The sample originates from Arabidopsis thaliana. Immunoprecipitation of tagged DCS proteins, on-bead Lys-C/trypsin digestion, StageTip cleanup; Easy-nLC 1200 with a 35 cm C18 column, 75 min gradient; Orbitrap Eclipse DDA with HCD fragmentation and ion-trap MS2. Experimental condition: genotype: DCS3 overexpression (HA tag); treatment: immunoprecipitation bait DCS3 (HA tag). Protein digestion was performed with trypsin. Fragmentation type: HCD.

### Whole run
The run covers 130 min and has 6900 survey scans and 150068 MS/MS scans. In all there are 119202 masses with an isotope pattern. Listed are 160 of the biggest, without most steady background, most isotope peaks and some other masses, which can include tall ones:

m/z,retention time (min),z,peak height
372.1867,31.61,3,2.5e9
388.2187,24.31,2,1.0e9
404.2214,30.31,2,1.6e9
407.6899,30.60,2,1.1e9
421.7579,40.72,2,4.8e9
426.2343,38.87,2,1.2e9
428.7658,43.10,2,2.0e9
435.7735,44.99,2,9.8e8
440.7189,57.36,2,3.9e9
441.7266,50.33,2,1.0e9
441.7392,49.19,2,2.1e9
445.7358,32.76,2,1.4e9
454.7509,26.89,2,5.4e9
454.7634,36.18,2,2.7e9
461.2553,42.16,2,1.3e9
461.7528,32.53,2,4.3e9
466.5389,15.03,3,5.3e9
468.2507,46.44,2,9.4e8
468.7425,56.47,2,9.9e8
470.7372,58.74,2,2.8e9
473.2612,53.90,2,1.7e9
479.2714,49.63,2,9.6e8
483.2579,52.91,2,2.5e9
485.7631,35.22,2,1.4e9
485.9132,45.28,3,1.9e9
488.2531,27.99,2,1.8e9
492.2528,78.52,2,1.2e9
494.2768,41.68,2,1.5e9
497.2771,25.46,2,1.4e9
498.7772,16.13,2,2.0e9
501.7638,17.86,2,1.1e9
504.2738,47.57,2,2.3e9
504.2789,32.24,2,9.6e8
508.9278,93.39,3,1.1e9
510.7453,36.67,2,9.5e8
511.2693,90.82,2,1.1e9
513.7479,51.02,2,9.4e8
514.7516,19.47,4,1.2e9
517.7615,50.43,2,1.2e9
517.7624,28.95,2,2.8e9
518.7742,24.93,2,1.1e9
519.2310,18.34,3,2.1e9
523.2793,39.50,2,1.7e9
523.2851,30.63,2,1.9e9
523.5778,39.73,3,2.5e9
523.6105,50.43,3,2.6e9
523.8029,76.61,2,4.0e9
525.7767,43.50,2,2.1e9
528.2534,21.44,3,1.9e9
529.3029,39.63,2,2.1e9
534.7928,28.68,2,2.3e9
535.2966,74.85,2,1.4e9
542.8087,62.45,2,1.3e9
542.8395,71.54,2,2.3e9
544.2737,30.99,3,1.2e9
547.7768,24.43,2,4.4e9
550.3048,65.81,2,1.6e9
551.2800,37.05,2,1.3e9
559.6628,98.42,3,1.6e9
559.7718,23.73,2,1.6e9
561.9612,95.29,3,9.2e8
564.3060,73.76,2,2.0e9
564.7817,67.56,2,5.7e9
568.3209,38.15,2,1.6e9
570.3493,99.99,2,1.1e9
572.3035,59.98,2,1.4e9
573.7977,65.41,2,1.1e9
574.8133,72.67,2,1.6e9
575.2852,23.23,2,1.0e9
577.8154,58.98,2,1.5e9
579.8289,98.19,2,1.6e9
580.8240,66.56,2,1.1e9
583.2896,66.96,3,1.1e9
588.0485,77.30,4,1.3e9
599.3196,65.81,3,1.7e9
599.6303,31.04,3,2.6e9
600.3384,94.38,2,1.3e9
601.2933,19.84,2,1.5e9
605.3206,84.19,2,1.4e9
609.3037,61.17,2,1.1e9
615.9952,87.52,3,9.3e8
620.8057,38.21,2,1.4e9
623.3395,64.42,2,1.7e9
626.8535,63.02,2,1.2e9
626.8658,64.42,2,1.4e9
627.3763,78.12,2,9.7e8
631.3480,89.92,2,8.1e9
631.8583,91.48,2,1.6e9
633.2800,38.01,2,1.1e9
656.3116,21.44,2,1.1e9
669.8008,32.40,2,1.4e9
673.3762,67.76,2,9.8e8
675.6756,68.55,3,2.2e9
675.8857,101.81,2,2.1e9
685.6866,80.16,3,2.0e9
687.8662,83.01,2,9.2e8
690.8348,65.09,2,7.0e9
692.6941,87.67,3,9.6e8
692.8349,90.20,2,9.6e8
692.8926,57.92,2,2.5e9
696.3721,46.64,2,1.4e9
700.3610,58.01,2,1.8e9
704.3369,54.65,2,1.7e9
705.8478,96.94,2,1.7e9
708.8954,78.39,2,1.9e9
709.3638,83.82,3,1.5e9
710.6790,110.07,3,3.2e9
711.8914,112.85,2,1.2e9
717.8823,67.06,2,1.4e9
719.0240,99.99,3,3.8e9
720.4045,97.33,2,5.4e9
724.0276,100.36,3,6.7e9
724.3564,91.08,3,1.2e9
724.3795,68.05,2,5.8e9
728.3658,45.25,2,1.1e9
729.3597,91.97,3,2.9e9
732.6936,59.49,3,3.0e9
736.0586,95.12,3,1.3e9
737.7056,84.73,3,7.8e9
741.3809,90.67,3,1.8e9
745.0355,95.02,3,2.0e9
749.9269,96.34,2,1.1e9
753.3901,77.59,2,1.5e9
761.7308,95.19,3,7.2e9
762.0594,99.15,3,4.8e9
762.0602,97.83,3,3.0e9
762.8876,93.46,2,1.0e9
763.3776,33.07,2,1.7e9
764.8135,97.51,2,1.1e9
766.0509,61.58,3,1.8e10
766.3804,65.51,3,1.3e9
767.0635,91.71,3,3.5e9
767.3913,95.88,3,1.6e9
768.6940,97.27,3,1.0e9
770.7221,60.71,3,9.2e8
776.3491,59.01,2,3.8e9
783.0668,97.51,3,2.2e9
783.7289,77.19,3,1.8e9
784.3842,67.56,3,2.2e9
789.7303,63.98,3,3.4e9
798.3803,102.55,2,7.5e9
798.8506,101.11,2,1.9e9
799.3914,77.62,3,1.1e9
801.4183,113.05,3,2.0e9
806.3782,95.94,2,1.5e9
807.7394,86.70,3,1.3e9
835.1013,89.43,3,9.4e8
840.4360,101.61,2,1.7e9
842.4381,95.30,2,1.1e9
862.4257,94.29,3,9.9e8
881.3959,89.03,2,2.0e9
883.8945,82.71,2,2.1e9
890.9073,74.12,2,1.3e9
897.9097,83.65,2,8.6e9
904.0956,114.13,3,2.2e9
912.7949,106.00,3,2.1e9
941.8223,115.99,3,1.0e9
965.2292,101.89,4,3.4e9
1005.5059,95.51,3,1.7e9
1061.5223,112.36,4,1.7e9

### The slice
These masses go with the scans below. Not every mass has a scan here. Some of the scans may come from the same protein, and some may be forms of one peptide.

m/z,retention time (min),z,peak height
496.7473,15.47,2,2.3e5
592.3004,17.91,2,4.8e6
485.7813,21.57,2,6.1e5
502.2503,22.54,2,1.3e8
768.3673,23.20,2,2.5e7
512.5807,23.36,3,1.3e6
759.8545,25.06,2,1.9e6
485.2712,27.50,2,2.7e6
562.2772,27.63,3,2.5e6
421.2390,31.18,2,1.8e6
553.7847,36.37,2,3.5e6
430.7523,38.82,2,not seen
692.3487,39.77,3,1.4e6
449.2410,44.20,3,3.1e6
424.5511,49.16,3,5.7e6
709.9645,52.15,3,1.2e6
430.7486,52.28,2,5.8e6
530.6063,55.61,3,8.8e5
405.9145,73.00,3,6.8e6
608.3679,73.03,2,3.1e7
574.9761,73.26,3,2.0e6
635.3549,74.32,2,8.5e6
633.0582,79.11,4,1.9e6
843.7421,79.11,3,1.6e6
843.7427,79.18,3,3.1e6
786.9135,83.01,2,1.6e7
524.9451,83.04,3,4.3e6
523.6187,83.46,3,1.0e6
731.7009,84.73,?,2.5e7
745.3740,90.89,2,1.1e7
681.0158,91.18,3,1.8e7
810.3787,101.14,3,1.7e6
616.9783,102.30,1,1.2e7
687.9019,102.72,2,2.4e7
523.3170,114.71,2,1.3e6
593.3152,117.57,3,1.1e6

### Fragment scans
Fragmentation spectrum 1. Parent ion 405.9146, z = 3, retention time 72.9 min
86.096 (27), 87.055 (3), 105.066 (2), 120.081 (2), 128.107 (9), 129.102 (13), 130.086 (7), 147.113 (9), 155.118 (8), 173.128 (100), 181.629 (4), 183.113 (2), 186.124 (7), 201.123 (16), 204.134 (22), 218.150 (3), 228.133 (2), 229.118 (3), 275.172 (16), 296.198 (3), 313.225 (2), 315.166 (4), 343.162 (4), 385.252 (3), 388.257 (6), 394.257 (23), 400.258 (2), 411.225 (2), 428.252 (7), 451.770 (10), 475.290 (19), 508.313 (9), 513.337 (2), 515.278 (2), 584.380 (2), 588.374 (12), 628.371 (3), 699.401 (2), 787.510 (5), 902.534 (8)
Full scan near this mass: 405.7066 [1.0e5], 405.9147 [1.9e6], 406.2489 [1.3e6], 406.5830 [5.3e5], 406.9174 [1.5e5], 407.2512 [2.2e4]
Sequence: LSINSGSLVVVK
Est. probability: 90%
Fragment matches: 86.10 -> L/I immonium; 87.06 -> N immonium; 129.10 -> y_1-H2O; 130.09 -> y_1-NH3; 147.11 -> y_1; 173.13 -> y_3^2+; 183.11 -> b_2-H2O; 201.12 -> b_2; 228.13 -> IN internal; 296.20 -> b_3-H2O; 315.17 -> SIN internal; 400.26 -> a_4; 411.23 -> b_4-NH3; 428.25 -> b_4; 451.77 -> y_9^2+; 508.31 -> y_10^2+; 515.28 -> b_5; 902.53 -> y_9

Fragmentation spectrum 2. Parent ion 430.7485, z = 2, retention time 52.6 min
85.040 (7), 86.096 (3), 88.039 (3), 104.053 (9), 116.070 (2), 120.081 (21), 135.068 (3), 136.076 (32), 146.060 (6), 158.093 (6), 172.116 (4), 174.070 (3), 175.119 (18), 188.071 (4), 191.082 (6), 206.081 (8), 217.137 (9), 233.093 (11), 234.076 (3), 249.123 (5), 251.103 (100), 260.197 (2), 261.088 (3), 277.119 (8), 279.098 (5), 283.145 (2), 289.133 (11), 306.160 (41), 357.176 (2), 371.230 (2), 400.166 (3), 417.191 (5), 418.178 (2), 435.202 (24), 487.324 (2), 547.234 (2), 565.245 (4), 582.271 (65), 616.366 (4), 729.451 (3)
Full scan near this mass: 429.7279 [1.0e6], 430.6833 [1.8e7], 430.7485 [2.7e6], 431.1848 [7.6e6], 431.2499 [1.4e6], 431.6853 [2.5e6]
Sequence: MLEVQLK
Est. probability: 80%
Fragment matches: 86.10 -> L/I immonium; 104.05 -> M immonium; 217.14 -> a_2; 260.20 -> y_2; 371.23 -> y_3-NH3; 487.32 -> y_4; 616.37 -> y_5; 729.45 -> y_6

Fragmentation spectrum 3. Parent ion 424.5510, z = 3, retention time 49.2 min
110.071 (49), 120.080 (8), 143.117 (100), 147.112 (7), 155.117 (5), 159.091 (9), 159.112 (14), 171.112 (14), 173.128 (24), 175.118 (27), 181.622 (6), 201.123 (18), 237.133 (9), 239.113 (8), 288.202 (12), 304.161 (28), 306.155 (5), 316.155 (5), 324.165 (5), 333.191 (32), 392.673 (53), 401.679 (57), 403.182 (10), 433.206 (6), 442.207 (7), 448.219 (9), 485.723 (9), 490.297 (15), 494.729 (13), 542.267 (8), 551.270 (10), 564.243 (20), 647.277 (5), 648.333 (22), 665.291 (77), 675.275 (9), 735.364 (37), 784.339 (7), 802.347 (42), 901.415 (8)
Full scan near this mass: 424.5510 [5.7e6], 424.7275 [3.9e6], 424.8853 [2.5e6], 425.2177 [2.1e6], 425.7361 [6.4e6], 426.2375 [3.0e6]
Sequence: GLLSVHTMEER
Est. probability: 99%
Fragment matches: 110.07 -> H immonium; 143.12 -> a_2; 171.11 -> b_2; 173.13 -> LS-CO internal; 175.12 -> y_1; 201.12 -> LS internal; 237.13 -> VH internal; 239.11 -> HT internal; 304.16 -> y_2; 306.16 -> SVH-H2O internal; 324.17 -> SVH internal; 392.67 -> y_6-H2O^2+; 401.68 -> y_6^2+; 433.21 -> y_3; 442.21 -> y_7-H2O^2+; 485.72 -> y_8-H2O^2+; 494.73 -> y_8^2+; 542.27 -> y_9-H2O^2+; 551.27 -> y_9^2+; 564.24 -> y_4; 647.28 -> y_5-H2O; 665.29 -> y_5; 784.34 -> y_6-H2O; 802.35 -> y_6; 901.42 -> y_7

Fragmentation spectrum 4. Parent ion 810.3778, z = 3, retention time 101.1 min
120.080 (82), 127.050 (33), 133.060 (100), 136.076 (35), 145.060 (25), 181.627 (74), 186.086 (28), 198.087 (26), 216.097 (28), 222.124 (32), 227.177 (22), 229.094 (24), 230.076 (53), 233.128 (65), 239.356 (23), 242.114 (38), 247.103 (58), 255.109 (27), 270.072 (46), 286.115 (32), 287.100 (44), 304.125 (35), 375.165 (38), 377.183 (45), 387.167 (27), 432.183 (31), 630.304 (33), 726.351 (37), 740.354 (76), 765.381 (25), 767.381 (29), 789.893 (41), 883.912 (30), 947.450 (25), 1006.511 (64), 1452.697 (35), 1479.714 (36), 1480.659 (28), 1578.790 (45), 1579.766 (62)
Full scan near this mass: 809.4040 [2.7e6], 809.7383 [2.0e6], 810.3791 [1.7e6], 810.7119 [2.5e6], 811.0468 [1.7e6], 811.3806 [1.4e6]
Sequence: SGPYGQIFRPDNFVFGQSGAGNN
Est. probability: 90%
Fragment matches: 120.08 -> F immonium; 127.05 -> b_2-H2O; 133.06 -> y_1; 136.08 -> Y immonium; 145.06 -> b_2; 186.09 -> GQ internal; 198.09 -> QS-H2O internal; 216.10 -> QS internal; 229.09 -> y_2-H2O; 230.08 -> y_2-NH3; 242.11 -> b_3; 247.10 -> y_2; 286.12 -> y_3-H2O; 287.10 -> y_3-NH3; 304.13 -> y_3; 375.17 -> y_4; 387.17 -> b_4-H2O; 432.18 -> y_5; 740.35 -> b_13^2+; 789.89 -> b_14^2+; 947.45 -> b_17-NH3^2+; 1006.51 -> b_9; 1479.71 -> b_13; 1578.79 -> b_14

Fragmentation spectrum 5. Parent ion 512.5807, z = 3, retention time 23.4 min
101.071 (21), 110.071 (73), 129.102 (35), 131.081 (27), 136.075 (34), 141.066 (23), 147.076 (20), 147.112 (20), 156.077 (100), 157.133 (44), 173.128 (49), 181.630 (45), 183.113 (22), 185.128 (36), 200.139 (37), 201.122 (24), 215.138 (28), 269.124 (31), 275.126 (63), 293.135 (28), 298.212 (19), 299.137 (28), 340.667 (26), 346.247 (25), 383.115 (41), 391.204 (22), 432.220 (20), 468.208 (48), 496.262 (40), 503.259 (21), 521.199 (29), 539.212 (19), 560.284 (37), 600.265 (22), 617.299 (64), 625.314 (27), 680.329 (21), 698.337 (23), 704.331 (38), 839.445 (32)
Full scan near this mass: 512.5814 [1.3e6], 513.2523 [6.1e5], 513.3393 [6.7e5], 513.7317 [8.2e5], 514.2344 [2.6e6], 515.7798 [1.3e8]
Sequence: LTSDLGASSSGGANNGK
Est. probability: 90%
Fragment matches: 129.10 -> y_1-H2O; 147.11 -> y_1; 215.14 -> b_2; 432.22 -> y_4; 503.26 -> y_5; 560.28 -> y_6; 600.27 -> y_7-NH3; 617.30 -> y_7; 704.33 -> y_8

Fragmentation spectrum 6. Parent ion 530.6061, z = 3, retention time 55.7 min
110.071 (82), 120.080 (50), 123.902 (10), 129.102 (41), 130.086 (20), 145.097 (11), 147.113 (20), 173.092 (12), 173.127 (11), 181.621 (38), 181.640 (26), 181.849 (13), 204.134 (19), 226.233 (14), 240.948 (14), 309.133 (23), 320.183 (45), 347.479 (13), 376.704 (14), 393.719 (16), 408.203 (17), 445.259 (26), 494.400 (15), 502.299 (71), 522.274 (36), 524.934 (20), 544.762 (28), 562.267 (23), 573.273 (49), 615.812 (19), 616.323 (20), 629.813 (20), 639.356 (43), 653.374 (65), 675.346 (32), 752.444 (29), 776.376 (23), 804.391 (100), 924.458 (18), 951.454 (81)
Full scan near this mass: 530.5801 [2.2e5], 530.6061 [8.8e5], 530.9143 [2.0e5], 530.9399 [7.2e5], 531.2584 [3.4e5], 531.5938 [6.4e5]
Sequence: FREELEFHGLQGK
Est. probability: 99%
Fragment matches: 110.07 -> H immonium; 120.08 -> F immonium; 129.10 -> y_1-H2O; 130.09 -> y_1-NH3; 147.11 -> y_1; 204.13 -> y_2; 320.18 -> y_6^2+; 393.72 -> y_7^2+; 502.30 -> y_5; 524.93 -> p-NH3^3+; 544.76 -> b_8^2+; 562.27 -> b_4; 573.27 -> b_9^2+; 629.81 -> b_10^2+; 639.36 -> y_6; 675.35 -> b_5; 804.39 -> b_6; 951.45 -> b_7

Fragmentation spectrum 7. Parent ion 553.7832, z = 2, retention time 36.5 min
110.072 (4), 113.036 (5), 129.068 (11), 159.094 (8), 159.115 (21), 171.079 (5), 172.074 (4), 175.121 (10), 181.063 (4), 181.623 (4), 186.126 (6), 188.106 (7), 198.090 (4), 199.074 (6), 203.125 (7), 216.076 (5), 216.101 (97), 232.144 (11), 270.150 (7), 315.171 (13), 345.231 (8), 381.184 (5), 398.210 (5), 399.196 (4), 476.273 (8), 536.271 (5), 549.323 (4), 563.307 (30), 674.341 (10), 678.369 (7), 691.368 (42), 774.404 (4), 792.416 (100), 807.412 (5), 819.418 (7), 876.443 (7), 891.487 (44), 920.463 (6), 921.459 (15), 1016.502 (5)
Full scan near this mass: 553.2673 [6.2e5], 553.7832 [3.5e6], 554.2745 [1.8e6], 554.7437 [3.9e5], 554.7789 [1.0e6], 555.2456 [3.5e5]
Sequence: TNVTQSMIGR
Est. probability: 99%
Fragment matches: 175.12 -> y_1; 188.11 -> a_2; 198.09 -> b_2-H2O; 199.07 -> b_2-NH3; 216.10 -> b_2; 232.14 -> y_2; 315.17 -> b_3; 345.23 -> y_3; 398.21 -> b_4-H2O; 399.20 -> b_4-NH3; 476.27 -> y_4; 563.31 -> y_5; 674.34 -> y_6-NH3; 691.37 -> y_6; 774.40 -> y_7-H2O; 792.42 -> y_7; 891.49 -> y_8
Likely co-fragmented peptide: SVNEEQFVR/2 at m/z 554.27, with 549.32 -> y_4; 678.37 -> y_5; 807.41 -> y_6; 921.46 -> y_7

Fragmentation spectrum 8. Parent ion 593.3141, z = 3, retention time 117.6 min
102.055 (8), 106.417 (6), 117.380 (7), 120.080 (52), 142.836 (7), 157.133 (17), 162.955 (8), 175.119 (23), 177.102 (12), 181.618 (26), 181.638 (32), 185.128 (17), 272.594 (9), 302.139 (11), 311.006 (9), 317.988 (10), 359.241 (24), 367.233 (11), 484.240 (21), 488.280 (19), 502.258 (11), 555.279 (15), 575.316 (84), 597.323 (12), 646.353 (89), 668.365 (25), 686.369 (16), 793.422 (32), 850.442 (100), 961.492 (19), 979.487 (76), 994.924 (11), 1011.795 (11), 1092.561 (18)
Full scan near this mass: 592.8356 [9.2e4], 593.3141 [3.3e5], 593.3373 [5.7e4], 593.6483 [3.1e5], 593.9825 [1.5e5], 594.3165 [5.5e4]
Sequence: IASISDVIEGFASEALR
Est. probability: 99%
Fragment matches: 102.06 -> E immonium; 120.08 -> F immonium; 157.13 -> a_2; 175.12 -> y_1; 185.13 -> b_2; 359.24 -> y_3; 367.23 -> b_4-H2O; 488.28 -> y_4; 575.32 -> y_5; 646.35 -> y_6; 668.37 -> b_7-H2O; 686.37 -> b_7; 793.42 -> y_7; 850.44 -> y_8; 979.49 -> y_9; 1092.56 -> y_10

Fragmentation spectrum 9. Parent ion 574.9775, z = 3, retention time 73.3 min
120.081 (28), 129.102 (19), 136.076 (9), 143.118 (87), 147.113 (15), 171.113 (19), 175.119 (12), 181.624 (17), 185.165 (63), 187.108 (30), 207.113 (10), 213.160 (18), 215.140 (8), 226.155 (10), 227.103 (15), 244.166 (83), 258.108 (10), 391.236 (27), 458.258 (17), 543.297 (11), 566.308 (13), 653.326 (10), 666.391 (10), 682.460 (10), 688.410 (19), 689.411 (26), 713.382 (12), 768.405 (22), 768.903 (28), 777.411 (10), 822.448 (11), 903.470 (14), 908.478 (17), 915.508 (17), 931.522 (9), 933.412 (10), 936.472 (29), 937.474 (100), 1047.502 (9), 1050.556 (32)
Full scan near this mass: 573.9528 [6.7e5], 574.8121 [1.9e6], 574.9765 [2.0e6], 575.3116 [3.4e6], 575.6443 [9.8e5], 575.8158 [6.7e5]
Sequence: AVQELNHNVDIVFPK
Est. probability: 90%
Fragment matches: 120.08 -> F immonium; 129.10 -> y_1-H2O; 143.12 -> a_2; 147.11 -> y_1; 171.11 -> b_2; 226.16 -> y_2-H2O; 244.17 -> y_2; 391.24 -> y_3; 931.52 -> y_8

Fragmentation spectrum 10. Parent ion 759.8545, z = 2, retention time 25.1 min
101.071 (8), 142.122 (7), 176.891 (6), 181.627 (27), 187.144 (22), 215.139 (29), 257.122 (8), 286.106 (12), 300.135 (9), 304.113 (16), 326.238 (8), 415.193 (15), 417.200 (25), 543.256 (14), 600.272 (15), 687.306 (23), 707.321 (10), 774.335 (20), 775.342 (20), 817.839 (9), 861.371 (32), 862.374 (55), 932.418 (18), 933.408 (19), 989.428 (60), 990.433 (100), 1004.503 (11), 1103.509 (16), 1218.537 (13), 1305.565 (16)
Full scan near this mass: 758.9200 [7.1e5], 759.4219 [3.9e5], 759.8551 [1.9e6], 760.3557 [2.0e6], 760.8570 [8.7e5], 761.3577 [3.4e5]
Sequence: LTSDLGASSSGGANN[Ammonia-loss]GK
Est. probability: 35%
Also possible: LTSDLGASSSGGAN[Ammonia-loss]NGK (confidence 35%)
The peaks do not settle the modification site.
Fragment matches (top candidate): 187.14 -> a_2; 215.14 -> b_2; 304.11 -> TSD internal; 415.19 -> y_4; 417.20 -> b_4; 543.26 -> y_6; 600.27 -> y_7; 687.31 -> y_8; 774.34 -> y_9; 861.37 -> y_10; 932.42 -> y_11; 989.43 -> y_12

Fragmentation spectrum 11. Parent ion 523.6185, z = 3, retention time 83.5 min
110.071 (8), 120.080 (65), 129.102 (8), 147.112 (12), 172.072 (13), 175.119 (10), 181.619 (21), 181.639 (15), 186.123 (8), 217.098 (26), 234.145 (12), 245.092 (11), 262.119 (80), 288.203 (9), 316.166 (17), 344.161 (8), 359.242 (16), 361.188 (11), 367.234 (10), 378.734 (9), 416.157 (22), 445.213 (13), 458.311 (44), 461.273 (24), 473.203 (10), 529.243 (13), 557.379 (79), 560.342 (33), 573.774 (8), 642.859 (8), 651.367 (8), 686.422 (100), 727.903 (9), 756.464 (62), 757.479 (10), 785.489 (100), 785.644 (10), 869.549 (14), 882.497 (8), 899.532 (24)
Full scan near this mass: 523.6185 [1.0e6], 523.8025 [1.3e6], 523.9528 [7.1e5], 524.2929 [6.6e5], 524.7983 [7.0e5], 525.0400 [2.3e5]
Sequence: NGLDYHLPVVGGISK
Est. probability: 99%
Fragment matches: 110.07 -> H immonium; 129.10 -> y_1-H2O; 147.11 -> y_1; 172.07 -> b_2; 234.15 -> y_2; 378.73 -> y_8^2+; 416.16 -> DYH internal; 461.27 -> y_5; 529.24 -> LDYH internal; 560.34 -> y_6; 642.86 -> y_12^2+; 727.90 -> y_14^2+; 756.46 -> y_8; 869.55 -> y_9

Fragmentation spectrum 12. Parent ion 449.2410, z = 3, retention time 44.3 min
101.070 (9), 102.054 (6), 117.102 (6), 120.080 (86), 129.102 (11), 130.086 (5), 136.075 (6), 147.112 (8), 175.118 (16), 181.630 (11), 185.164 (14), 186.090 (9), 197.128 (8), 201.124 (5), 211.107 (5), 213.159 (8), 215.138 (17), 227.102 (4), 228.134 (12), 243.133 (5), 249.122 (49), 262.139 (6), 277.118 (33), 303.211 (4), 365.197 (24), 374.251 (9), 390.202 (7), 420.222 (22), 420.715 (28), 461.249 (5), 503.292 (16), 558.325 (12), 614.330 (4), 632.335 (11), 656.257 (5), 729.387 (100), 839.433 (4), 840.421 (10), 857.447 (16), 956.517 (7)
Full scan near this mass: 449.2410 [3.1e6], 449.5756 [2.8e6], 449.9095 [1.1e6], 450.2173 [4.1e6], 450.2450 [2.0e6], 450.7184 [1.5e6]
Sequence: FEIVQPEEAKR
Est. probability: 99%
Fragment matches: 101.07 -> Q immonium; 102.05 -> E immonium; 120.08 -> F immonium; 175.12 -> y_1; 185.16 -> IV-CO internal; 213.16 -> IV internal; 215.14 -> EI-CO internal; 227.10 -> PE internal; 228.13 -> VQ internal; 243.13 -> EI internal; 249.12 -> a_2; 277.12 -> b_2; 303.21 -> y_2; 365.20 -> y_6^2+; 374.25 -> y_3; 390.20 -> b_3; 420.22 -> y_7-H2O^2+; 420.72 -> y_7-NH3^2+; 503.29 -> y_4; 614.33 -> y_5-H2O; 632.34 -> y_5; 729.39 -> y_6; 839.43 -> y_7-H2O; 840.42 -> y_7-NH3; 857.45 -> y_7; 956.52 -> y_8

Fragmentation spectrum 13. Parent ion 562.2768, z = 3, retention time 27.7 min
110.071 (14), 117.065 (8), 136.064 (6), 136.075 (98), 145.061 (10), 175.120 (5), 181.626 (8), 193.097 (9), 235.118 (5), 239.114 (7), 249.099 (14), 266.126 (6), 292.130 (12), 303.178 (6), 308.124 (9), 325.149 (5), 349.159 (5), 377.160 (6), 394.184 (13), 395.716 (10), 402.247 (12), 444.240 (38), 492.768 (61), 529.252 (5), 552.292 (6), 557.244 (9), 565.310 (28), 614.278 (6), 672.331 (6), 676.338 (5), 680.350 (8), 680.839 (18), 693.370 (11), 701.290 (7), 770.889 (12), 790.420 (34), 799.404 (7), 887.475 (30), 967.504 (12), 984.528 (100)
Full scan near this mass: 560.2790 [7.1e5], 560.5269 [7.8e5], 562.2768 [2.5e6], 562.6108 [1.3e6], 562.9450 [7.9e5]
Sequence: SGYQQHPPPQYVQR
Est. probability: 99%
Fragment matches: 110.07 -> H immonium; 117.07 -> a_2; 136.08 -> Y immonium; 145.06 -> b_2; 175.12 -> y_1; 235.12 -> HP internal; 266.13 -> QH internal; 292.13 -> YQ internal; 303.18 -> y_2; 308.12 -> b_3; 394.18 -> QQH internal; 395.72 -> y_6^2+; 402.25 -> y_3; 444.24 -> y_7^2+; 492.77 -> y_8^2+; 557.24 -> YQQH internal; 565.31 -> y_4; 676.34 -> y_5-NH3; 680.84 -> y_11-NH3^2+; 693.37 -> y_5; 770.89 -> y_12^2+; 790.42 -> y_6; 799.40 -> y_13^2+; 887.48 -> y_7; 967.50 -> y_8-NH3; 984.53 -> y_8

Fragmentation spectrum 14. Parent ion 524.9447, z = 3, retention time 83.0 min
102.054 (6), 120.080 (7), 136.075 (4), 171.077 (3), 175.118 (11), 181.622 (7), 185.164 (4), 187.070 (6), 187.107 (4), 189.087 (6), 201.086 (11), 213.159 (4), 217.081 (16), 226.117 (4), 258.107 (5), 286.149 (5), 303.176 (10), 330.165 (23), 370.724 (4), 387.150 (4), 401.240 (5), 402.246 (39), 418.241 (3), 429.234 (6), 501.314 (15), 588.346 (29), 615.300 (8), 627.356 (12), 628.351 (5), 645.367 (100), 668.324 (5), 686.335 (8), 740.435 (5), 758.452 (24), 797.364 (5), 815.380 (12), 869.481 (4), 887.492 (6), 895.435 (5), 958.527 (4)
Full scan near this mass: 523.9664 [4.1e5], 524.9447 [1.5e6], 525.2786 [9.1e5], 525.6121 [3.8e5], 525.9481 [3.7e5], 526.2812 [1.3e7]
Sequence: TDLVGEAELGSVVQR
Est. probability: 99%
Fragment matches: 102.05 -> E immonium; 175.12 -> y_1; 185.16 -> LV-CO internal; 187.07 -> GE internal; 187.11 -> SV internal; 189.09 -> a_2; 201.09 -> EA internal; 213.16 -> LV internal; 217.08 -> b_2; 258.11 -> GEA internal; 286.15 -> y_2-NH3; 303.18 -> y_2; 330.17 -> b_3; 370.72 -> y_7-H2O^2+; 387.15 -> GEAE internal; 401.24 -> a_4; 402.25 -> y_3; 429.23 -> b_4; 501.31 -> y_4; 588.35 -> y_5; 615.30 -> b_6; 627.36 -> y_6-H2O; 645.37 -> y_6; 668.32 -> b_7-H2O; 686.34 -> b_7; 740.44 -> y_7-H2O; 758.45 -> y_7; 797.36 -> b_8-H2O; 815.38 -> b_8; 869.48 -> y_8-H2O; 887.49 -> y_8; 958.53 -> y_9

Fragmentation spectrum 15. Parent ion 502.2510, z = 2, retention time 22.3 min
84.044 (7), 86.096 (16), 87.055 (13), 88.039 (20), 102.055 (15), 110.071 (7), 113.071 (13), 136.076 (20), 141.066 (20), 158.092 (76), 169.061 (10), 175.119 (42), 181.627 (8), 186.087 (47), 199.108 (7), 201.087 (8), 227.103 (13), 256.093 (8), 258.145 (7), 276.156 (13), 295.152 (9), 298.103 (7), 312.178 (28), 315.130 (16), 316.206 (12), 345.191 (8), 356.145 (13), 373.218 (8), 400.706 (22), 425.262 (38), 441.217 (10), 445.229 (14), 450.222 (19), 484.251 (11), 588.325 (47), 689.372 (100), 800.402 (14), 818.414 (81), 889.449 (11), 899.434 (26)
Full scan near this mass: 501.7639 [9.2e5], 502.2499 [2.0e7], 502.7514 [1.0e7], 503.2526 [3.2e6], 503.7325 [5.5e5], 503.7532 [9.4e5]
Sequence: NAETYLHR
Est. probability: 99%
Fragment matches: 84.04 -> E-H2O immonium; 86.10 -> L/I immonium; 87.06 -> a_1; 102.06 -> E immonium; 110.07 -> H immonium; 136.08 -> Y immonium; 158.09 -> a_2; 169.06 -> b_2-NH3; 175.12 -> y_1; 186.09 -> b_2; 201.09 -> AE internal; 295.15 -> y_2-NH3; 298.10 -> b_3-NH3; 312.18 -> y_2; 315.13 -> b_3; 345.19 -> y_5^2+; 400.71 -> y_6-H2O^2+; 425.26 -> y_3; 445.23 -> y_7^2+; 588.33 -> y_4; 689.37 -> y_5; 800.40 -> y_6-H2O; 818.41 -> y_6; 889.45 -> y_7

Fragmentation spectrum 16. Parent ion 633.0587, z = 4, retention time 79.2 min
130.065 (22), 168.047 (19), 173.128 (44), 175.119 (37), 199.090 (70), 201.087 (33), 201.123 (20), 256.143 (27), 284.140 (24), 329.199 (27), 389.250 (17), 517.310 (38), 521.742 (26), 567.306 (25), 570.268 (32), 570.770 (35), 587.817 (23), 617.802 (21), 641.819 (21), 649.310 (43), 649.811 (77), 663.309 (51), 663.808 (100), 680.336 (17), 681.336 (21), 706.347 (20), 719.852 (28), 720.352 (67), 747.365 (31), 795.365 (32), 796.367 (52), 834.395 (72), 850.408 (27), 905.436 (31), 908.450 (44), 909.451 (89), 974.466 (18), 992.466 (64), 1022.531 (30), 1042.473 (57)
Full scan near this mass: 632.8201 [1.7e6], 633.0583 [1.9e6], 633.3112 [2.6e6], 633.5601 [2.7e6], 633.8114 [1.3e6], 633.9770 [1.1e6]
Sequence: TVQFHHEYPWIVSASDDQTIR
Est. probability: 99%
Fragment matches: 173.13 -> a_2; 175.12 -> y_1; 201.12 -> b_2; 389.25 -> y_3; 517.31 -> y_4; 521.74 -> b_8^2+; 570.27 -> b_9^2+; 570.77 -> b_9^2+ 13C; 663.31 -> b_10^2+; 719.85 -> b_11^2+; 747.37 -> y_6; 834.40 -> y_7; 905.44 -> y_8; 974.47 -> y_9-H2O; 992.47 -> y_9; 1042.47 -> b_8

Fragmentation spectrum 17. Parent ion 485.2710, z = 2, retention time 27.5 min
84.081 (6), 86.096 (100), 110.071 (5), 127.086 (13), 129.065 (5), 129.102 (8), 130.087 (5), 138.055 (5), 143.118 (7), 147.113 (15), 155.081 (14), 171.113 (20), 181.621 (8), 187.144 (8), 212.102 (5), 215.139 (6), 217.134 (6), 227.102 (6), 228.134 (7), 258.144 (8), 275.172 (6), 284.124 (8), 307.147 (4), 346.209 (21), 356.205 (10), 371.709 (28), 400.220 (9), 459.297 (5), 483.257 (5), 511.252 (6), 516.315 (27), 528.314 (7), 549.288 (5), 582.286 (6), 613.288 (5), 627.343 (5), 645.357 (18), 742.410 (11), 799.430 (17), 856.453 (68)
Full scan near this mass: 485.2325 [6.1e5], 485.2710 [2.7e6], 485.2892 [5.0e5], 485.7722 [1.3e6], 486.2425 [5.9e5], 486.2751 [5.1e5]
Sequence: IGGPEGIAQK
Est. probability: 99%
Fragment matches: 84.08 -> K-NH3 immonium; 86.10 -> L/I immonium; 127.09 -> GP-CO internal; 129.10 -> y_1-H2O; 130.09 -> y_1-NH3; 143.12 -> a_2; 147.11 -> y_1; 155.08 -> GP internal; 171.11 -> b_2; 212.10 -> GGP internal; 227.10 -> PE internal; 228.13 -> b_3; 258.14 -> y_2-NH3; 275.17 -> y_2; 284.12 -> GPE internal; 346.21 -> y_3; 371.71 -> y_7^2+; 400.22 -> y_8^2+; 459.30 -> y_4; 483.26 -> a_6; 511.25 -> b_6; 516.32 -> y_5; 627.34 -> y_6-H2O; 645.36 -> y_6; 742.41 -> y_7; 799.43 -> y_8; 856.45 -> y_9

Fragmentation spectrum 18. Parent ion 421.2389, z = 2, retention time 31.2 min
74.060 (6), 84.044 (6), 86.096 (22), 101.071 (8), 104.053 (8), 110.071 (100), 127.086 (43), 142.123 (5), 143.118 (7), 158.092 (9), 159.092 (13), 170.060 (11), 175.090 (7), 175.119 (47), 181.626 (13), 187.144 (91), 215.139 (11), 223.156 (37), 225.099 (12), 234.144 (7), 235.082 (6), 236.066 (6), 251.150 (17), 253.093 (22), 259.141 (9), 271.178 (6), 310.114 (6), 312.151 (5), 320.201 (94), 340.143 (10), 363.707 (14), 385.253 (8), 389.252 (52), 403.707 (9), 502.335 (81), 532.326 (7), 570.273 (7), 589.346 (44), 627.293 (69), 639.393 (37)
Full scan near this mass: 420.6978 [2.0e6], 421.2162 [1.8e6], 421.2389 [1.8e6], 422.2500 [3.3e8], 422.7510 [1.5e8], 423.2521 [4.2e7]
Sequence: HMALTLR
Est. probability: 70%
Fragment matches: 74.06 -> T immonium; 86.10 -> L/I immonium; 104.05 -> M immonium; 110.07 -> H immonium; 158.09 -> y_1-NH3; 175.12 -> y_1; 271.18 -> y_2-NH3; 312.15 -> a_3; 340.14 -> b_3; 389.25 -> y_3; 502.34 -> y_4

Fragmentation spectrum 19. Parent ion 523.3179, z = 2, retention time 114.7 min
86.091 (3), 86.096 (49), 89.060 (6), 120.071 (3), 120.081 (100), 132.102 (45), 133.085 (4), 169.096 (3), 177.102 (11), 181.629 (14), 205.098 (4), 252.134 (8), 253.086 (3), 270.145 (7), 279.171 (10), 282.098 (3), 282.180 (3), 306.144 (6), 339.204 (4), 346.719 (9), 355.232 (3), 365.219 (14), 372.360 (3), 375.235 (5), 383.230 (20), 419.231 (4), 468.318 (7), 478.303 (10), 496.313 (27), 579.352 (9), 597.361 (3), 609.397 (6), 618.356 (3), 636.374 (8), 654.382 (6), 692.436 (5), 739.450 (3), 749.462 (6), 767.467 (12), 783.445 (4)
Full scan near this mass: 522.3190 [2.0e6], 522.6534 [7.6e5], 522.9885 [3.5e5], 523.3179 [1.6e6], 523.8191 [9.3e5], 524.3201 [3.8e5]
Sequence: IPATIITGFL
Est. probability: 99%
Fragment matches: 86.10 -> L/I immonium; 120.08 -> F immonium; 132.10 -> y_1; 169.10 -> PA internal; 177.10 -> GF-CO internal; 205.10 -> GF internal; 252.13 -> PAT-H2O internal; 270.15 -> PAT internal; 279.17 -> y_2; 282.18 -> b_3; 306.14 -> TGF internal; 355.23 -> a_4; 365.22 -> b_4-H2O; 383.23 -> b_4; 419.23 -> y_4-H2O; 468.32 -> a_5; 478.30 -> b_5-H2O; 496.31 -> b_5; 597.36 -> PATIIT internal; 609.40 -> b_6; 692.44 -> b_7-H2O; 749.46 -> b_8-H2O; 767.47 -> b_8

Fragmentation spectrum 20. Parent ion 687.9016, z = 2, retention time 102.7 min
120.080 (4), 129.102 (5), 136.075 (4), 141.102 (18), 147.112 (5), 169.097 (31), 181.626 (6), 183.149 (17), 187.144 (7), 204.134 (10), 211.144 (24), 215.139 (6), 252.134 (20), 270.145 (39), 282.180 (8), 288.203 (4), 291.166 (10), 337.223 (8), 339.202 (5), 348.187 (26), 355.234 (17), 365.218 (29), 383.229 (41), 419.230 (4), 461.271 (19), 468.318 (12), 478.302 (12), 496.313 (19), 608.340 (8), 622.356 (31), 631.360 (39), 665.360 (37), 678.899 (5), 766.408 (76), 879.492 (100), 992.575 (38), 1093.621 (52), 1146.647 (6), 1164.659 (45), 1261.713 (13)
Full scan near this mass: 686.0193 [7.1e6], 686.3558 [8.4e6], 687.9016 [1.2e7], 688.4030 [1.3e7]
Relative to scan 19, the neutral mass is about 329.17 Da heavier. Recurring here: scan 19's b_3, b_4 and b_5. Moved by the same mass: scan 19's y_1 to 461.27 (y_5 here), y_2 to 608.34 (y_6 here).
Sequence: IPATIITGFLGSGK
Est. probability: 99%
Fragment matches: 120.08 -> F immonium; 129.10 -> y_1-H2O; 141.10 -> PA-CO internal; 147.11 -> y_1; 169.10 -> PA internal; 183.15 -> a_2; 187.14 -> TI-CO internal; 204.13 -> y_2; 211.14 -> b_2; 215.14 -> TI internal; 252.13 -> PAT-H2O internal; 270.15 -> PAT internal; 282.18 -> b_3; 291.17 -> y_3; 348.19 -> y_4; 355.23 -> a_4; 365.22 -> b_4-H2O; 383.23 -> b_4; 419.23 -> ITGF internal; 461.27 -> y_5; 468.32 -> a_5; 478.30 -> b_5-H2O; 496.31 -> b_5; 608.34 -> y_6; 622.36 -> y_13-H2O^2+; 631.36 -> y_13^2+; 665.36 -> y_7; 678.90 -> p-H2O^2+; 766.41 -> y_8; 879.49 -> y_9; 992.58 -> y_10; 1093.62 -> y_11; 1146.65 -> y_12-H2O; 1164.66 -> y_12; 1261.71 -> y_13

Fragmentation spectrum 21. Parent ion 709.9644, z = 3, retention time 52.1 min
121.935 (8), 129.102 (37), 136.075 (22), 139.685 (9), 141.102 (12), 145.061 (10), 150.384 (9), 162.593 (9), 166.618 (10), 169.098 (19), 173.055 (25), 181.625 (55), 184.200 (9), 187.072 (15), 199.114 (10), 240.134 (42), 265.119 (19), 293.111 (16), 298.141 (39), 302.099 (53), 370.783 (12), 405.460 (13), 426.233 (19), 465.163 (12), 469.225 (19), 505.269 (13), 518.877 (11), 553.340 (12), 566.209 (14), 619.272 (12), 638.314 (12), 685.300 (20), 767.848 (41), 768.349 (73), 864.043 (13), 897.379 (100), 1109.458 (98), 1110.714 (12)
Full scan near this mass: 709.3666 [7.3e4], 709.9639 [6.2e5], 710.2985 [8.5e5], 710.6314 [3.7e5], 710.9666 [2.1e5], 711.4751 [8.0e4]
Sequence: DGEYEPAEKPDPDTDYMR
Est. probability: 99%
Fragment matches: 136.08 -> Y immonium; 141.10 -> PA-CO internal; 145.06 -> a_2; 169.10 -> PA internal; 173.06 -> b_2; 187.07 -> GE internal; 298.14 -> EPA internal; 302.10 -> b_3; 426.23 -> PAEK internal; 465.16 -> b_4; 469.23 -> y_3; 638.31 -> PAEKPD internal; 685.30 -> y_5; 767.85 -> y_13^2+; 768.35 -> y_13^2+ 13C; 897.38 -> y_7; 1109.46 -> y_9

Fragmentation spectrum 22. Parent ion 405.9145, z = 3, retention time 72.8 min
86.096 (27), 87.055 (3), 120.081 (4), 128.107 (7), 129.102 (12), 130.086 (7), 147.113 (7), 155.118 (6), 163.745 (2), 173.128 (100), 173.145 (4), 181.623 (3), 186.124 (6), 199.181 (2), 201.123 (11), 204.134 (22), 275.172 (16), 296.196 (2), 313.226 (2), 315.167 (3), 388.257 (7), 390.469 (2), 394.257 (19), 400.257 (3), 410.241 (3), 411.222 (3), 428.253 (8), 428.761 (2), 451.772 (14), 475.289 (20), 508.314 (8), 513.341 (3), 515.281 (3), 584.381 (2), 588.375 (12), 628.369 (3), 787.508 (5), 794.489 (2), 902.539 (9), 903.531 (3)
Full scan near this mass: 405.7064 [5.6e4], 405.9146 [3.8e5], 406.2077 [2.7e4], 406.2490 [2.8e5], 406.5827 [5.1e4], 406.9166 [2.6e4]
Same precursor as scan 1 and at about the same time. Shared peaks include that scan's b_2, b_4, b_5, y_1, y_3^2+, y_9, y_9^2+ and y_10^2+.
Sequence: LSINSGSLVVVK
Est. probability: 85%
Fragment matches: 86.10 -> L/I immonium; 87.06 -> N immonium; 129.10 -> y_1-H2O; 130.09 -> y_1-NH3; 147.11 -> y_1; 173.13 -> y_3^2+; 201.12 -> b_2; 296.20 -> b_3-H2O; 315.17 -> SIN internal; 400.26 -> a_4; 410.24 -> b_4-H2O; 411.22 -> b_4-NH3; 428.25 -> b_4; 451.77 -> y_9^2+; 508.31 -> y_10^2+; 515.28 -> b_5; 902.54 -> y_9

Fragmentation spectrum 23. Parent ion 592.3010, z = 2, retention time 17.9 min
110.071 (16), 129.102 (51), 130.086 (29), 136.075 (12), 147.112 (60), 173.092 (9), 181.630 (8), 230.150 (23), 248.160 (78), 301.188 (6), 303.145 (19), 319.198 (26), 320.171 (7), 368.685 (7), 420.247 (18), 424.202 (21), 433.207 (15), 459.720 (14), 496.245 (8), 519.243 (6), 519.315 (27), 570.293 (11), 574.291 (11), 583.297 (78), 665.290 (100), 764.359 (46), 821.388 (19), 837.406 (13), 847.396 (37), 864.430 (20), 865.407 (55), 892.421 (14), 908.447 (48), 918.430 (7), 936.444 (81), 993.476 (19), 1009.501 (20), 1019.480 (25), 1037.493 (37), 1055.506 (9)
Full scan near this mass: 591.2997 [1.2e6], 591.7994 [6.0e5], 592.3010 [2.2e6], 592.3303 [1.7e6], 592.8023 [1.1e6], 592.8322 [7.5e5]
Sequence: YRTEDVTATK
Est. probability: 99%
Fragment matches: 129.10 -> y_1-H2O; 130.09 -> y_1-NH3; 136.08 -> Y immonium; 147.11 -> y_1; 173.09 -> TA internal; 230.15 -> y_2-H2O; 248.16 -> y_2; 301.19 -> y_3-H2O; 303.15 -> b_2-NH3; 319.20 -> y_3; 320.17 -> b_2; 420.25 -> y_4; 424.20 -> b_7-H2O^2+; 433.21 -> b_7^2+; 459.72 -> b_8-H2O^2+; 519.32 -> y_5; 583.30 -> p-H2O^2+; 665.29 -> b_5; 764.36 -> b_6; 837.41 -> a_7; 847.40 -> b_7-H2O; 864.43 -> y_8; 865.41 -> b_7; 908.45 -> a_8; 918.43 -> b_8-H2O; 936.44 -> b_8; 1009.50 -> a_9; 1019.48 -> b_9-H2O; 1037.49 -> b_9

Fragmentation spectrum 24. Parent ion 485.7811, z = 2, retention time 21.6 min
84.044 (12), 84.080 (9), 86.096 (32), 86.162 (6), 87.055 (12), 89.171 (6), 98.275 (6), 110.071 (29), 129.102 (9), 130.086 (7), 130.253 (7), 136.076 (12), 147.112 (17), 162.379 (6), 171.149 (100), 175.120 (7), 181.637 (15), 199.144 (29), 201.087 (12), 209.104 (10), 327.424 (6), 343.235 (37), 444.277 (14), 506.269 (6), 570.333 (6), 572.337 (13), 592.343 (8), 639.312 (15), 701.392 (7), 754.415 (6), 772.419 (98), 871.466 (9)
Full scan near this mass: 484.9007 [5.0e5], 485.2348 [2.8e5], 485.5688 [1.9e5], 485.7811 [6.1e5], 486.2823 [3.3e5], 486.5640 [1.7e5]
Sequence: VVAEQTPVK
Est. probability: 99%
Fragment matches: 84.04 -> E-H2O immonium; 84.08 -> K-NH3 immonium; 129.10 -> y_1-H2O; 130.09 -> y_1-NH3; 147.11 -> y_1; 171.15 -> a_2; 199.14 -> b_2; 201.09 -> AE internal; 343.24 -> y_3; 444.28 -> y_4; 572.34 -> y_5; 701.39 -> y_6; 754.42 -> y_7-H2O; 772.42 -> y_7

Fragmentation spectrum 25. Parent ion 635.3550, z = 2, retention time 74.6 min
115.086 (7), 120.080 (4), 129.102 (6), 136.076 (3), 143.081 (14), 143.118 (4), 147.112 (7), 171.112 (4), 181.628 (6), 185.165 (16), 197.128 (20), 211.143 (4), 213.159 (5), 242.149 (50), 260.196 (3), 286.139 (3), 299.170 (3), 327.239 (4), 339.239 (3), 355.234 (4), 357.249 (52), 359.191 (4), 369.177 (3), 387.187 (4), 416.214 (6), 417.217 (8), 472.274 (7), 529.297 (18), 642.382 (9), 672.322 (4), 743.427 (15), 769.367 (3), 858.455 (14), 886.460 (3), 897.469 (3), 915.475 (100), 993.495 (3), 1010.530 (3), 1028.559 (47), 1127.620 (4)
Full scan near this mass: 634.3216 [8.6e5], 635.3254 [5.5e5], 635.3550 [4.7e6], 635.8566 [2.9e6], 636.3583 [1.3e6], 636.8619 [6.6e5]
Sequence: AAVIGDTIGDPLK
Est. probability: 99%
Fragment matches: 115.09 -> a_2; 129.10 -> y_1-H2O; 143.08 -> b_2; 143.12 -> AV-CO internal; 147.11 -> y_1; 171.11 -> AV internal; 185.17 -> VI-CO internal; 211.14 -> PL internal; 213.16 -> VI internal; 242.15 -> b_3; 260.20 -> y_2; 286.14 -> IGD internal; 327.24 -> a_4; 339.24 -> y_3-H2O; 355.23 -> b_4; 357.25 -> y_3; 387.19 -> IGDT internal; 472.27 -> y_4; 529.30 -> y_5; 642.38 -> y_6; 743.43 -> y_7; 858.46 -> y_8; 897.47 -> y_9-H2O; 915.48 -> y_9; 1028.56 -> y_10; 1127.62 -> y_11

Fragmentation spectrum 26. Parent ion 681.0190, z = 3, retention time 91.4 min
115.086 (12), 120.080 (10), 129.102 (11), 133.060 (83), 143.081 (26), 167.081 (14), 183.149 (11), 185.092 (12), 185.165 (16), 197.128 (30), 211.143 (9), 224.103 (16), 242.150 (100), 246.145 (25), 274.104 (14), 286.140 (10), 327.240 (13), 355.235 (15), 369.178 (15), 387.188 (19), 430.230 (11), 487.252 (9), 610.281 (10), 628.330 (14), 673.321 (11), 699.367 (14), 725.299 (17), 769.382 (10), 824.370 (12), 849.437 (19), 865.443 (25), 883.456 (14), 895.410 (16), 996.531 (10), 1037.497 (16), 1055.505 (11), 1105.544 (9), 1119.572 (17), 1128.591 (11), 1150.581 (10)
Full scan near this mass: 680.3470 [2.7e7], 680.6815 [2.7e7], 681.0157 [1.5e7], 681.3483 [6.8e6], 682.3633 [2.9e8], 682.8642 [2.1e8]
Relative to scan 25, the neutral mass is about 771.34 Da heavier. Shared peaks include scan 25's b_2, b_3 and b_4. Moved by the same mass: scan 25's y_3 to 1128.59 (y_11 here).
Sequence: AAVIGDTIGDPLKDTSGPSLN
Est. probability: 90%
Fragment matches: 115.09 -> a_2; 133.06 -> y_1; 143.08 -> b_2; 167.08 -> PS-H2O internal; 183.15 -> PL-CO internal; 185.09 -> PS internal; 211.14 -> PL internal; 242.15 -> b_3; 246.15 -> y_2; 274.10 -> GDT internal; 286.14 -> IGD internal; 327.24 -> a_4; 355.24 -> b_4; 387.19 -> IGDT internal; 430.23 -> y_4; 487.25 -> y_5; 628.33 -> b_7; 1128.59 -> y_11

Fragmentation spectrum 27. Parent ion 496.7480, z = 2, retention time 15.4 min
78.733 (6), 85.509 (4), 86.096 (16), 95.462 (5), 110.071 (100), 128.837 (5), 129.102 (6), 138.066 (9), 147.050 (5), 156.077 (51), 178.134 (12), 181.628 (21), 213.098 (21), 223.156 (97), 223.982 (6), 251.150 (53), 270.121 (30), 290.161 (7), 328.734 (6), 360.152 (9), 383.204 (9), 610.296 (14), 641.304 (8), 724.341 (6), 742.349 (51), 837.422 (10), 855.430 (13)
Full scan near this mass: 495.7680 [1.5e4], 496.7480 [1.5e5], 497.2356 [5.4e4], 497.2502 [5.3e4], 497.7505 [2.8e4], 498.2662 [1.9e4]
Sequence: HITGSNIGGH
Est. probability: 99%
Fragment matches: 86.10 -> L/I immonium; 110.07 -> H immonium; 138.07 -> y_1-H2O; 156.08 -> y_1; 213.10 -> y_2; 223.16 -> a_2; 251.15 -> b_2; 270.12 -> y_3; 360.15 -> TGSN internal; 383.20 -> y_4; 610.30 -> b_6; 641.30 -> y_7; 724.34 -> y_8-H2O; 742.35 -> y_8; 837.42 -> b_9; 855.43 -> y_9

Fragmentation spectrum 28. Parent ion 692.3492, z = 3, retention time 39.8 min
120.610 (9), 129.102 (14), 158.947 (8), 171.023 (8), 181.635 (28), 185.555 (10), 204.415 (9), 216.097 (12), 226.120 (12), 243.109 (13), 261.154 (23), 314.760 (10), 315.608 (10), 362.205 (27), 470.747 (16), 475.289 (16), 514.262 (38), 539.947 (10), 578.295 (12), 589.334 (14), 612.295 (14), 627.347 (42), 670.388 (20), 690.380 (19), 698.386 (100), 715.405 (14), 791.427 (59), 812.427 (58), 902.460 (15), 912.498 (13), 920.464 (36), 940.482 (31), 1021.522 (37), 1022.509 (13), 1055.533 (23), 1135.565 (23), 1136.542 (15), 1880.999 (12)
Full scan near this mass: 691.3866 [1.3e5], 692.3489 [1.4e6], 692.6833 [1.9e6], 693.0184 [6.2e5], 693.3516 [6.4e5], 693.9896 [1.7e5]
Sequence: IRDELANQNTETTNLTNK
Est. probability: 99%
Fragment matches: 129.10 -> y_1-H2O; 216.10 -> NT internal; 243.11 -> NQ internal; 261.15 -> y_2; 362.21 -> y_3; 470.75 -> b_8^2+; 475.29 -> y_4; 514.26 -> b_4; 578.30 -> b_10^2+; 589.33 -> y_5; 627.35 -> b_5; 670.39 -> a_6; 690.38 -> y_6; 698.39 -> b_6; 791.43 -> y_7; 812.43 -> b_7; 902.46 -> y_8-H2O; 920.46 -> y_8; 940.48 -> b_8; 1021.52 -> y_9; 1135.57 -> y_10

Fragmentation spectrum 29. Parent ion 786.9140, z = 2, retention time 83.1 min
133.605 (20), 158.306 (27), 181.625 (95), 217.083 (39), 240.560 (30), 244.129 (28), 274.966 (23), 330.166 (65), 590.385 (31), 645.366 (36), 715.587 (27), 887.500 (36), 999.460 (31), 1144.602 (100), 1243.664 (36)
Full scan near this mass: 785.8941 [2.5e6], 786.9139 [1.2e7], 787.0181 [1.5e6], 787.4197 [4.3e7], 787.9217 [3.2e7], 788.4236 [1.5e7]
The same neutral mass as scan 14, in a different charge state and at about the same time. Recurring here: scan 14's b_2, b_3, y_6 and y_8.
Sequence: TDLVGEAELGSVVQR
Est. probability: 90%
Fragment matches: 217.08 -> b_2; 244.13 -> GSV internal; 330.17 -> b_3; 645.37 -> y_6; 887.50 -> y_8; 1144.60 -> y_11; 1243.66 -> y_12

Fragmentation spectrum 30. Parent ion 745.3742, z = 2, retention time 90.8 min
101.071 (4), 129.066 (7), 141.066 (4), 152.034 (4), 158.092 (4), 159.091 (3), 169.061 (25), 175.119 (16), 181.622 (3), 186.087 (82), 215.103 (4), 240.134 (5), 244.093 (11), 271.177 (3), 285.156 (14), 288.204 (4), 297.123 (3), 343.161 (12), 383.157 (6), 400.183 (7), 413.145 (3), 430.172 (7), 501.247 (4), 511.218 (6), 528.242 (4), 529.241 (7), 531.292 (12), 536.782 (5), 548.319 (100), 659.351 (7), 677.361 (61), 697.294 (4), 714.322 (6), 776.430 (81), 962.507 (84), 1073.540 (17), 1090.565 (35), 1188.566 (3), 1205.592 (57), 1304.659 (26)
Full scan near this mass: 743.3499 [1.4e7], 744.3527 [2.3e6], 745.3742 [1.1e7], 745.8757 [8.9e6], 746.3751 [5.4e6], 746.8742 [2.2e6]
Sequence: GQVDQWVEPYLR
Est. probability: 99%
Fragment matches: 101.07 -> Q immonium; 158.09 -> a_2; 159.09 -> W immonium; 169.06 -> b_2-NH3; 175.12 -> y_1; 186.09 -> b_2; 215.10 -> VD internal; 244.09 -> DQ internal; 271.18 -> y_2-NH3; 285.16 -> b_3; 288.20 -> y_2; 343.16 -> QVD internal; 383.16 -> b_4-NH3; 400.18 -> b_4; 430.17 -> DQW internal; 511.22 -> b_5-NH3; 528.24 -> b_5; 529.24 -> VDQW internal; 531.29 -> y_4-NH3; 536.78 -> y_8-H2O^2+; 548.32 -> y_4; 659.35 -> y_5-H2O; 677.36 -> y_5; 697.29 -> b_6-NH3; 714.32 -> b_6; 776.43 -> y_6; 962.51 -> y_7; 1073.54 -> y_8-NH3; 1090.57 -> y_8; 1188.57 -> y_9-NH3; 1205.59 -> y_9; 1304.66 -> y_10

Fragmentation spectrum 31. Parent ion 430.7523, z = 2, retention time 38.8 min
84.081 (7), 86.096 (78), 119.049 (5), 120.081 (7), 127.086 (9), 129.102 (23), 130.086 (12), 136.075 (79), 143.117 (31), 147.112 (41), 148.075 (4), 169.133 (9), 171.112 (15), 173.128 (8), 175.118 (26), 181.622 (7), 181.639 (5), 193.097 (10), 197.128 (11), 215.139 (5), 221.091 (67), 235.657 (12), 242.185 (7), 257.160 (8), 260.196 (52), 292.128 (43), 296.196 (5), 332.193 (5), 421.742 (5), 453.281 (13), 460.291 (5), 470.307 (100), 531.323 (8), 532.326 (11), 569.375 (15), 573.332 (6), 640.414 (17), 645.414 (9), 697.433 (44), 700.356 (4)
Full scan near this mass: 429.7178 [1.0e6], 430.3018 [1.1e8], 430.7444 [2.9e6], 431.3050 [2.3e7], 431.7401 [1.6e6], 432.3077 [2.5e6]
Sequence: YGAVPVVR
Est. probability: 99%
Fragment matches: 136.08 -> Y immonium; 143.12 -> AV-CO internal; 169.13 -> VP-CO internal; 171.11 -> AV internal; 175.12 -> y_1; 193.10 -> a_2; 197.13 -> VP internal; 221.09 -> b_2; 235.66 -> y_4^2+; 257.16 -> y_2-NH3; 292.13 -> b_3; 296.20 -> VPV internal; 421.74 -> p-H2O^2+; 453.28 -> y_4-NH3; 470.31 -> y_4; 569.38 -> y_5; 640.41 -> y_6; 697.43 -> y_7

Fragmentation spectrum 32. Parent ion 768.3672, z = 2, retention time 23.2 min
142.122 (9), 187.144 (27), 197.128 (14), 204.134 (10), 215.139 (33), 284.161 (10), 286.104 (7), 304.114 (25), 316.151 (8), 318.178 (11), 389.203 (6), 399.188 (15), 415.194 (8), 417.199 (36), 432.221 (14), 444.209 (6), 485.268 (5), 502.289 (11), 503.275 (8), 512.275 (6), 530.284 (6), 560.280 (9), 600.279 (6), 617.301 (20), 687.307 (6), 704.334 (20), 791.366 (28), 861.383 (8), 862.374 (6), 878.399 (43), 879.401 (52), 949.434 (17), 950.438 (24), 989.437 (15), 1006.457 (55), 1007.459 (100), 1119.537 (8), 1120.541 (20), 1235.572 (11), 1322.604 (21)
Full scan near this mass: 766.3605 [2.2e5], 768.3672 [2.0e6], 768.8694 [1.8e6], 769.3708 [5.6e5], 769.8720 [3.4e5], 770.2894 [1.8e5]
Same neutral mass as scan 5, at another charge and at about the same time. Shared peaks include scan 5's b_2, y_4, y_6, y_7 and y_8.
Sequence: LTSDLGASSSGGANNGK
Est. probability: 99%
Fragment matches: 187.14 -> a_2; 197.13 -> b_2-H2O; 204.13 -> y_2; 215.14 -> b_2; 284.16 -> b_3-H2O; 286.10 -> TSD-H2O internal; 304.11 -> TSD internal; 316.15 -> SDL internal; 318.18 -> y_3; 389.20 -> a_4; 399.19 -> b_4-H2O; 415.19 -> y_4-NH3; 417.20 -> b_4; 432.22 -> y_4; 502.29 -> a_5; 512.28 -> b_5-H2O; 530.28 -> b_5; 560.28 -> y_6; 600.28 -> y_7-NH3; 617.30 -> y_7; 687.31 -> y_8-NH3; 704.33 -> y_8; 791.37 -> y_9; 878.40 -> y_10; 949.43 -> y_11; 989.44 -> y_12-NH3; 1006.46 -> y_12; 1119.54 -> y_13

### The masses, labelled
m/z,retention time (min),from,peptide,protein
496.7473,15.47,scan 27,HITGSNIGGH,CATHB3
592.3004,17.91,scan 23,YRTEDVTATK,RH8
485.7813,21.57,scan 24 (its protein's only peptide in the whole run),VVAEQTPVK,PILS2 (rests on one peptide)
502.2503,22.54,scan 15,NAETYLHR,RH8
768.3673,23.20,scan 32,LTSDLGASSSGGANNGK,AVP1
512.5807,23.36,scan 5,LTSDLGASSSGGANNGK,AVP1
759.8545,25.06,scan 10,LTSDLGASSSGGANN[Ammonia-loss]GK (only a guess),"AVP1, if the peptide is right"
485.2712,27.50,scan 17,IGGPEGIAQK,ACA11
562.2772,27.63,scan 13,SGYQQHPPPQYVQR,RH8
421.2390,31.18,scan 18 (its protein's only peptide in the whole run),HMALTLR (uncertain),"ABCG41, if the peptide is right (rests on one peptide)"
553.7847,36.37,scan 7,TNVTQSMIGR,SAC7 (or a close relative)
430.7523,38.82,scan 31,YGAVPVVR,SS3
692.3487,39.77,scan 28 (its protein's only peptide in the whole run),IRDELANQNTETTNLTNK,hypothetical protein (A0A7G2ECP8) (rests on one peptide)
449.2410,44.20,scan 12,FEIVQPEEAKR,SAC7
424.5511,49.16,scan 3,GLLSVHTMEER,CobW C-terminal domain-containing protein (A0A654ESB2)
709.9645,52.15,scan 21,DGEYEPAEKPDPDTDYMR,PLDALPHA1
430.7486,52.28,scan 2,MLEVQLK (uncertain),"SAC7, if the peptide is right"
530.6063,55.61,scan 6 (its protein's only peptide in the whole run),FREELEFHGLQGK,Sucrase/ferredoxin-like family protein (A0A5S9XW38) (rests on one peptide)
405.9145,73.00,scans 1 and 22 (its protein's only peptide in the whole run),LSINSGSLVVVK,PEX6 (rests on one peptide)
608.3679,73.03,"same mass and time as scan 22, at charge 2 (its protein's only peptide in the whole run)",LSINSGSLVVVK,PEX6 (rests on one peptide)
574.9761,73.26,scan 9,AVQELNHNVDIVFPK,SS3
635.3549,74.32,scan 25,AAVIGDTIGDPLK,AVP1
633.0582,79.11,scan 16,TVQFHHEYPWIVSASDDQTIR,At1g62020
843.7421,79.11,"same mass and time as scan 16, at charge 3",TVQFHHEYPWIVSASDDQTIR,At1g62020
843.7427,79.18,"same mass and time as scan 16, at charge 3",TVQFHHEYPWIVSASDDQTIR,At1g62020
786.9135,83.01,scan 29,TDLVGEAELGSVVQR,CobW C-terminal domain-containing protein (A0A654ESB2)
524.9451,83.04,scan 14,TDLVGEAELGSVVQR,CobW C-terminal domain-containing protein (A0A654ESB2)
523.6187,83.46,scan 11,NGLDYHLPVVGGISK,SS3
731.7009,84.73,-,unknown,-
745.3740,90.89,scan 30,GQVDQWVEPYLR,SAD2 (or a close relative)
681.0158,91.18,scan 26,AAVIGDTIGDPLKDTSGPSLN,AVP1
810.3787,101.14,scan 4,SGPYGQIFRPDNFVFGQSGAGNN,TUBB7 (or a close relative)
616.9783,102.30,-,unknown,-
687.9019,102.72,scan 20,IPATIITGFLGSGK,CobW C-terminal domain-containing protein (A0A654ESB2)
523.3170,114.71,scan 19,IPATIITGFL,CobW C-terminal domain-containing protein (A0A654ESB2)
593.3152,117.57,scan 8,IASISDVIEGFASEALR,ACA11

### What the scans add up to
- Scans 3, 14, 19, 20 and 29: 4 peptides of CobW C-terminal domain-containing protein (At1g80480, A0A654ESB2). These scans cover residues 89-102, 251-265 and 385-395 of its 444 residues.
- Scans 5, 25, 26 and 32: 3 peptides of Pyrophosphate-energized vacuolar membrane proton pump 1 (AVP1, P31414). These scans cover residues 39-55 and 722-742 of its 770 residues. Scan 10 may belong here too.
- Scans 7 and 12: 2 peptides of Phosphoinositide phosphatase SAC7 (SAC7, Q9C5G5). These scans cover residues 283-293 and 403-412 of its 597 residues. 1 of the peptides could also come from a close relative. Scan 2 may belong here too.
- Scans 8 and 17: 2 peptides of Putative calcium-transporting ATPase 11, plasma membrane-type (ACA11, Q9M2L4). These scans cover residues 115-124 and 600-616 of its 1025 residues.
- Scans 9, 11 and 31: 3 peptides of Starch synthase 3, chloroplastic/amyloplastic (SS3, F4IAG2). These scans cover residues 576-590, 622-636 and 948-955 of its 1042 residues.
- Scans 13, 15 and 23: 3 peptides of DEAD-box ATP-dependent RNA helicase 8 (RH8, Q8RXK6). These scans cover residues 28-41, 120-129 and 448-455 of its 505 residues.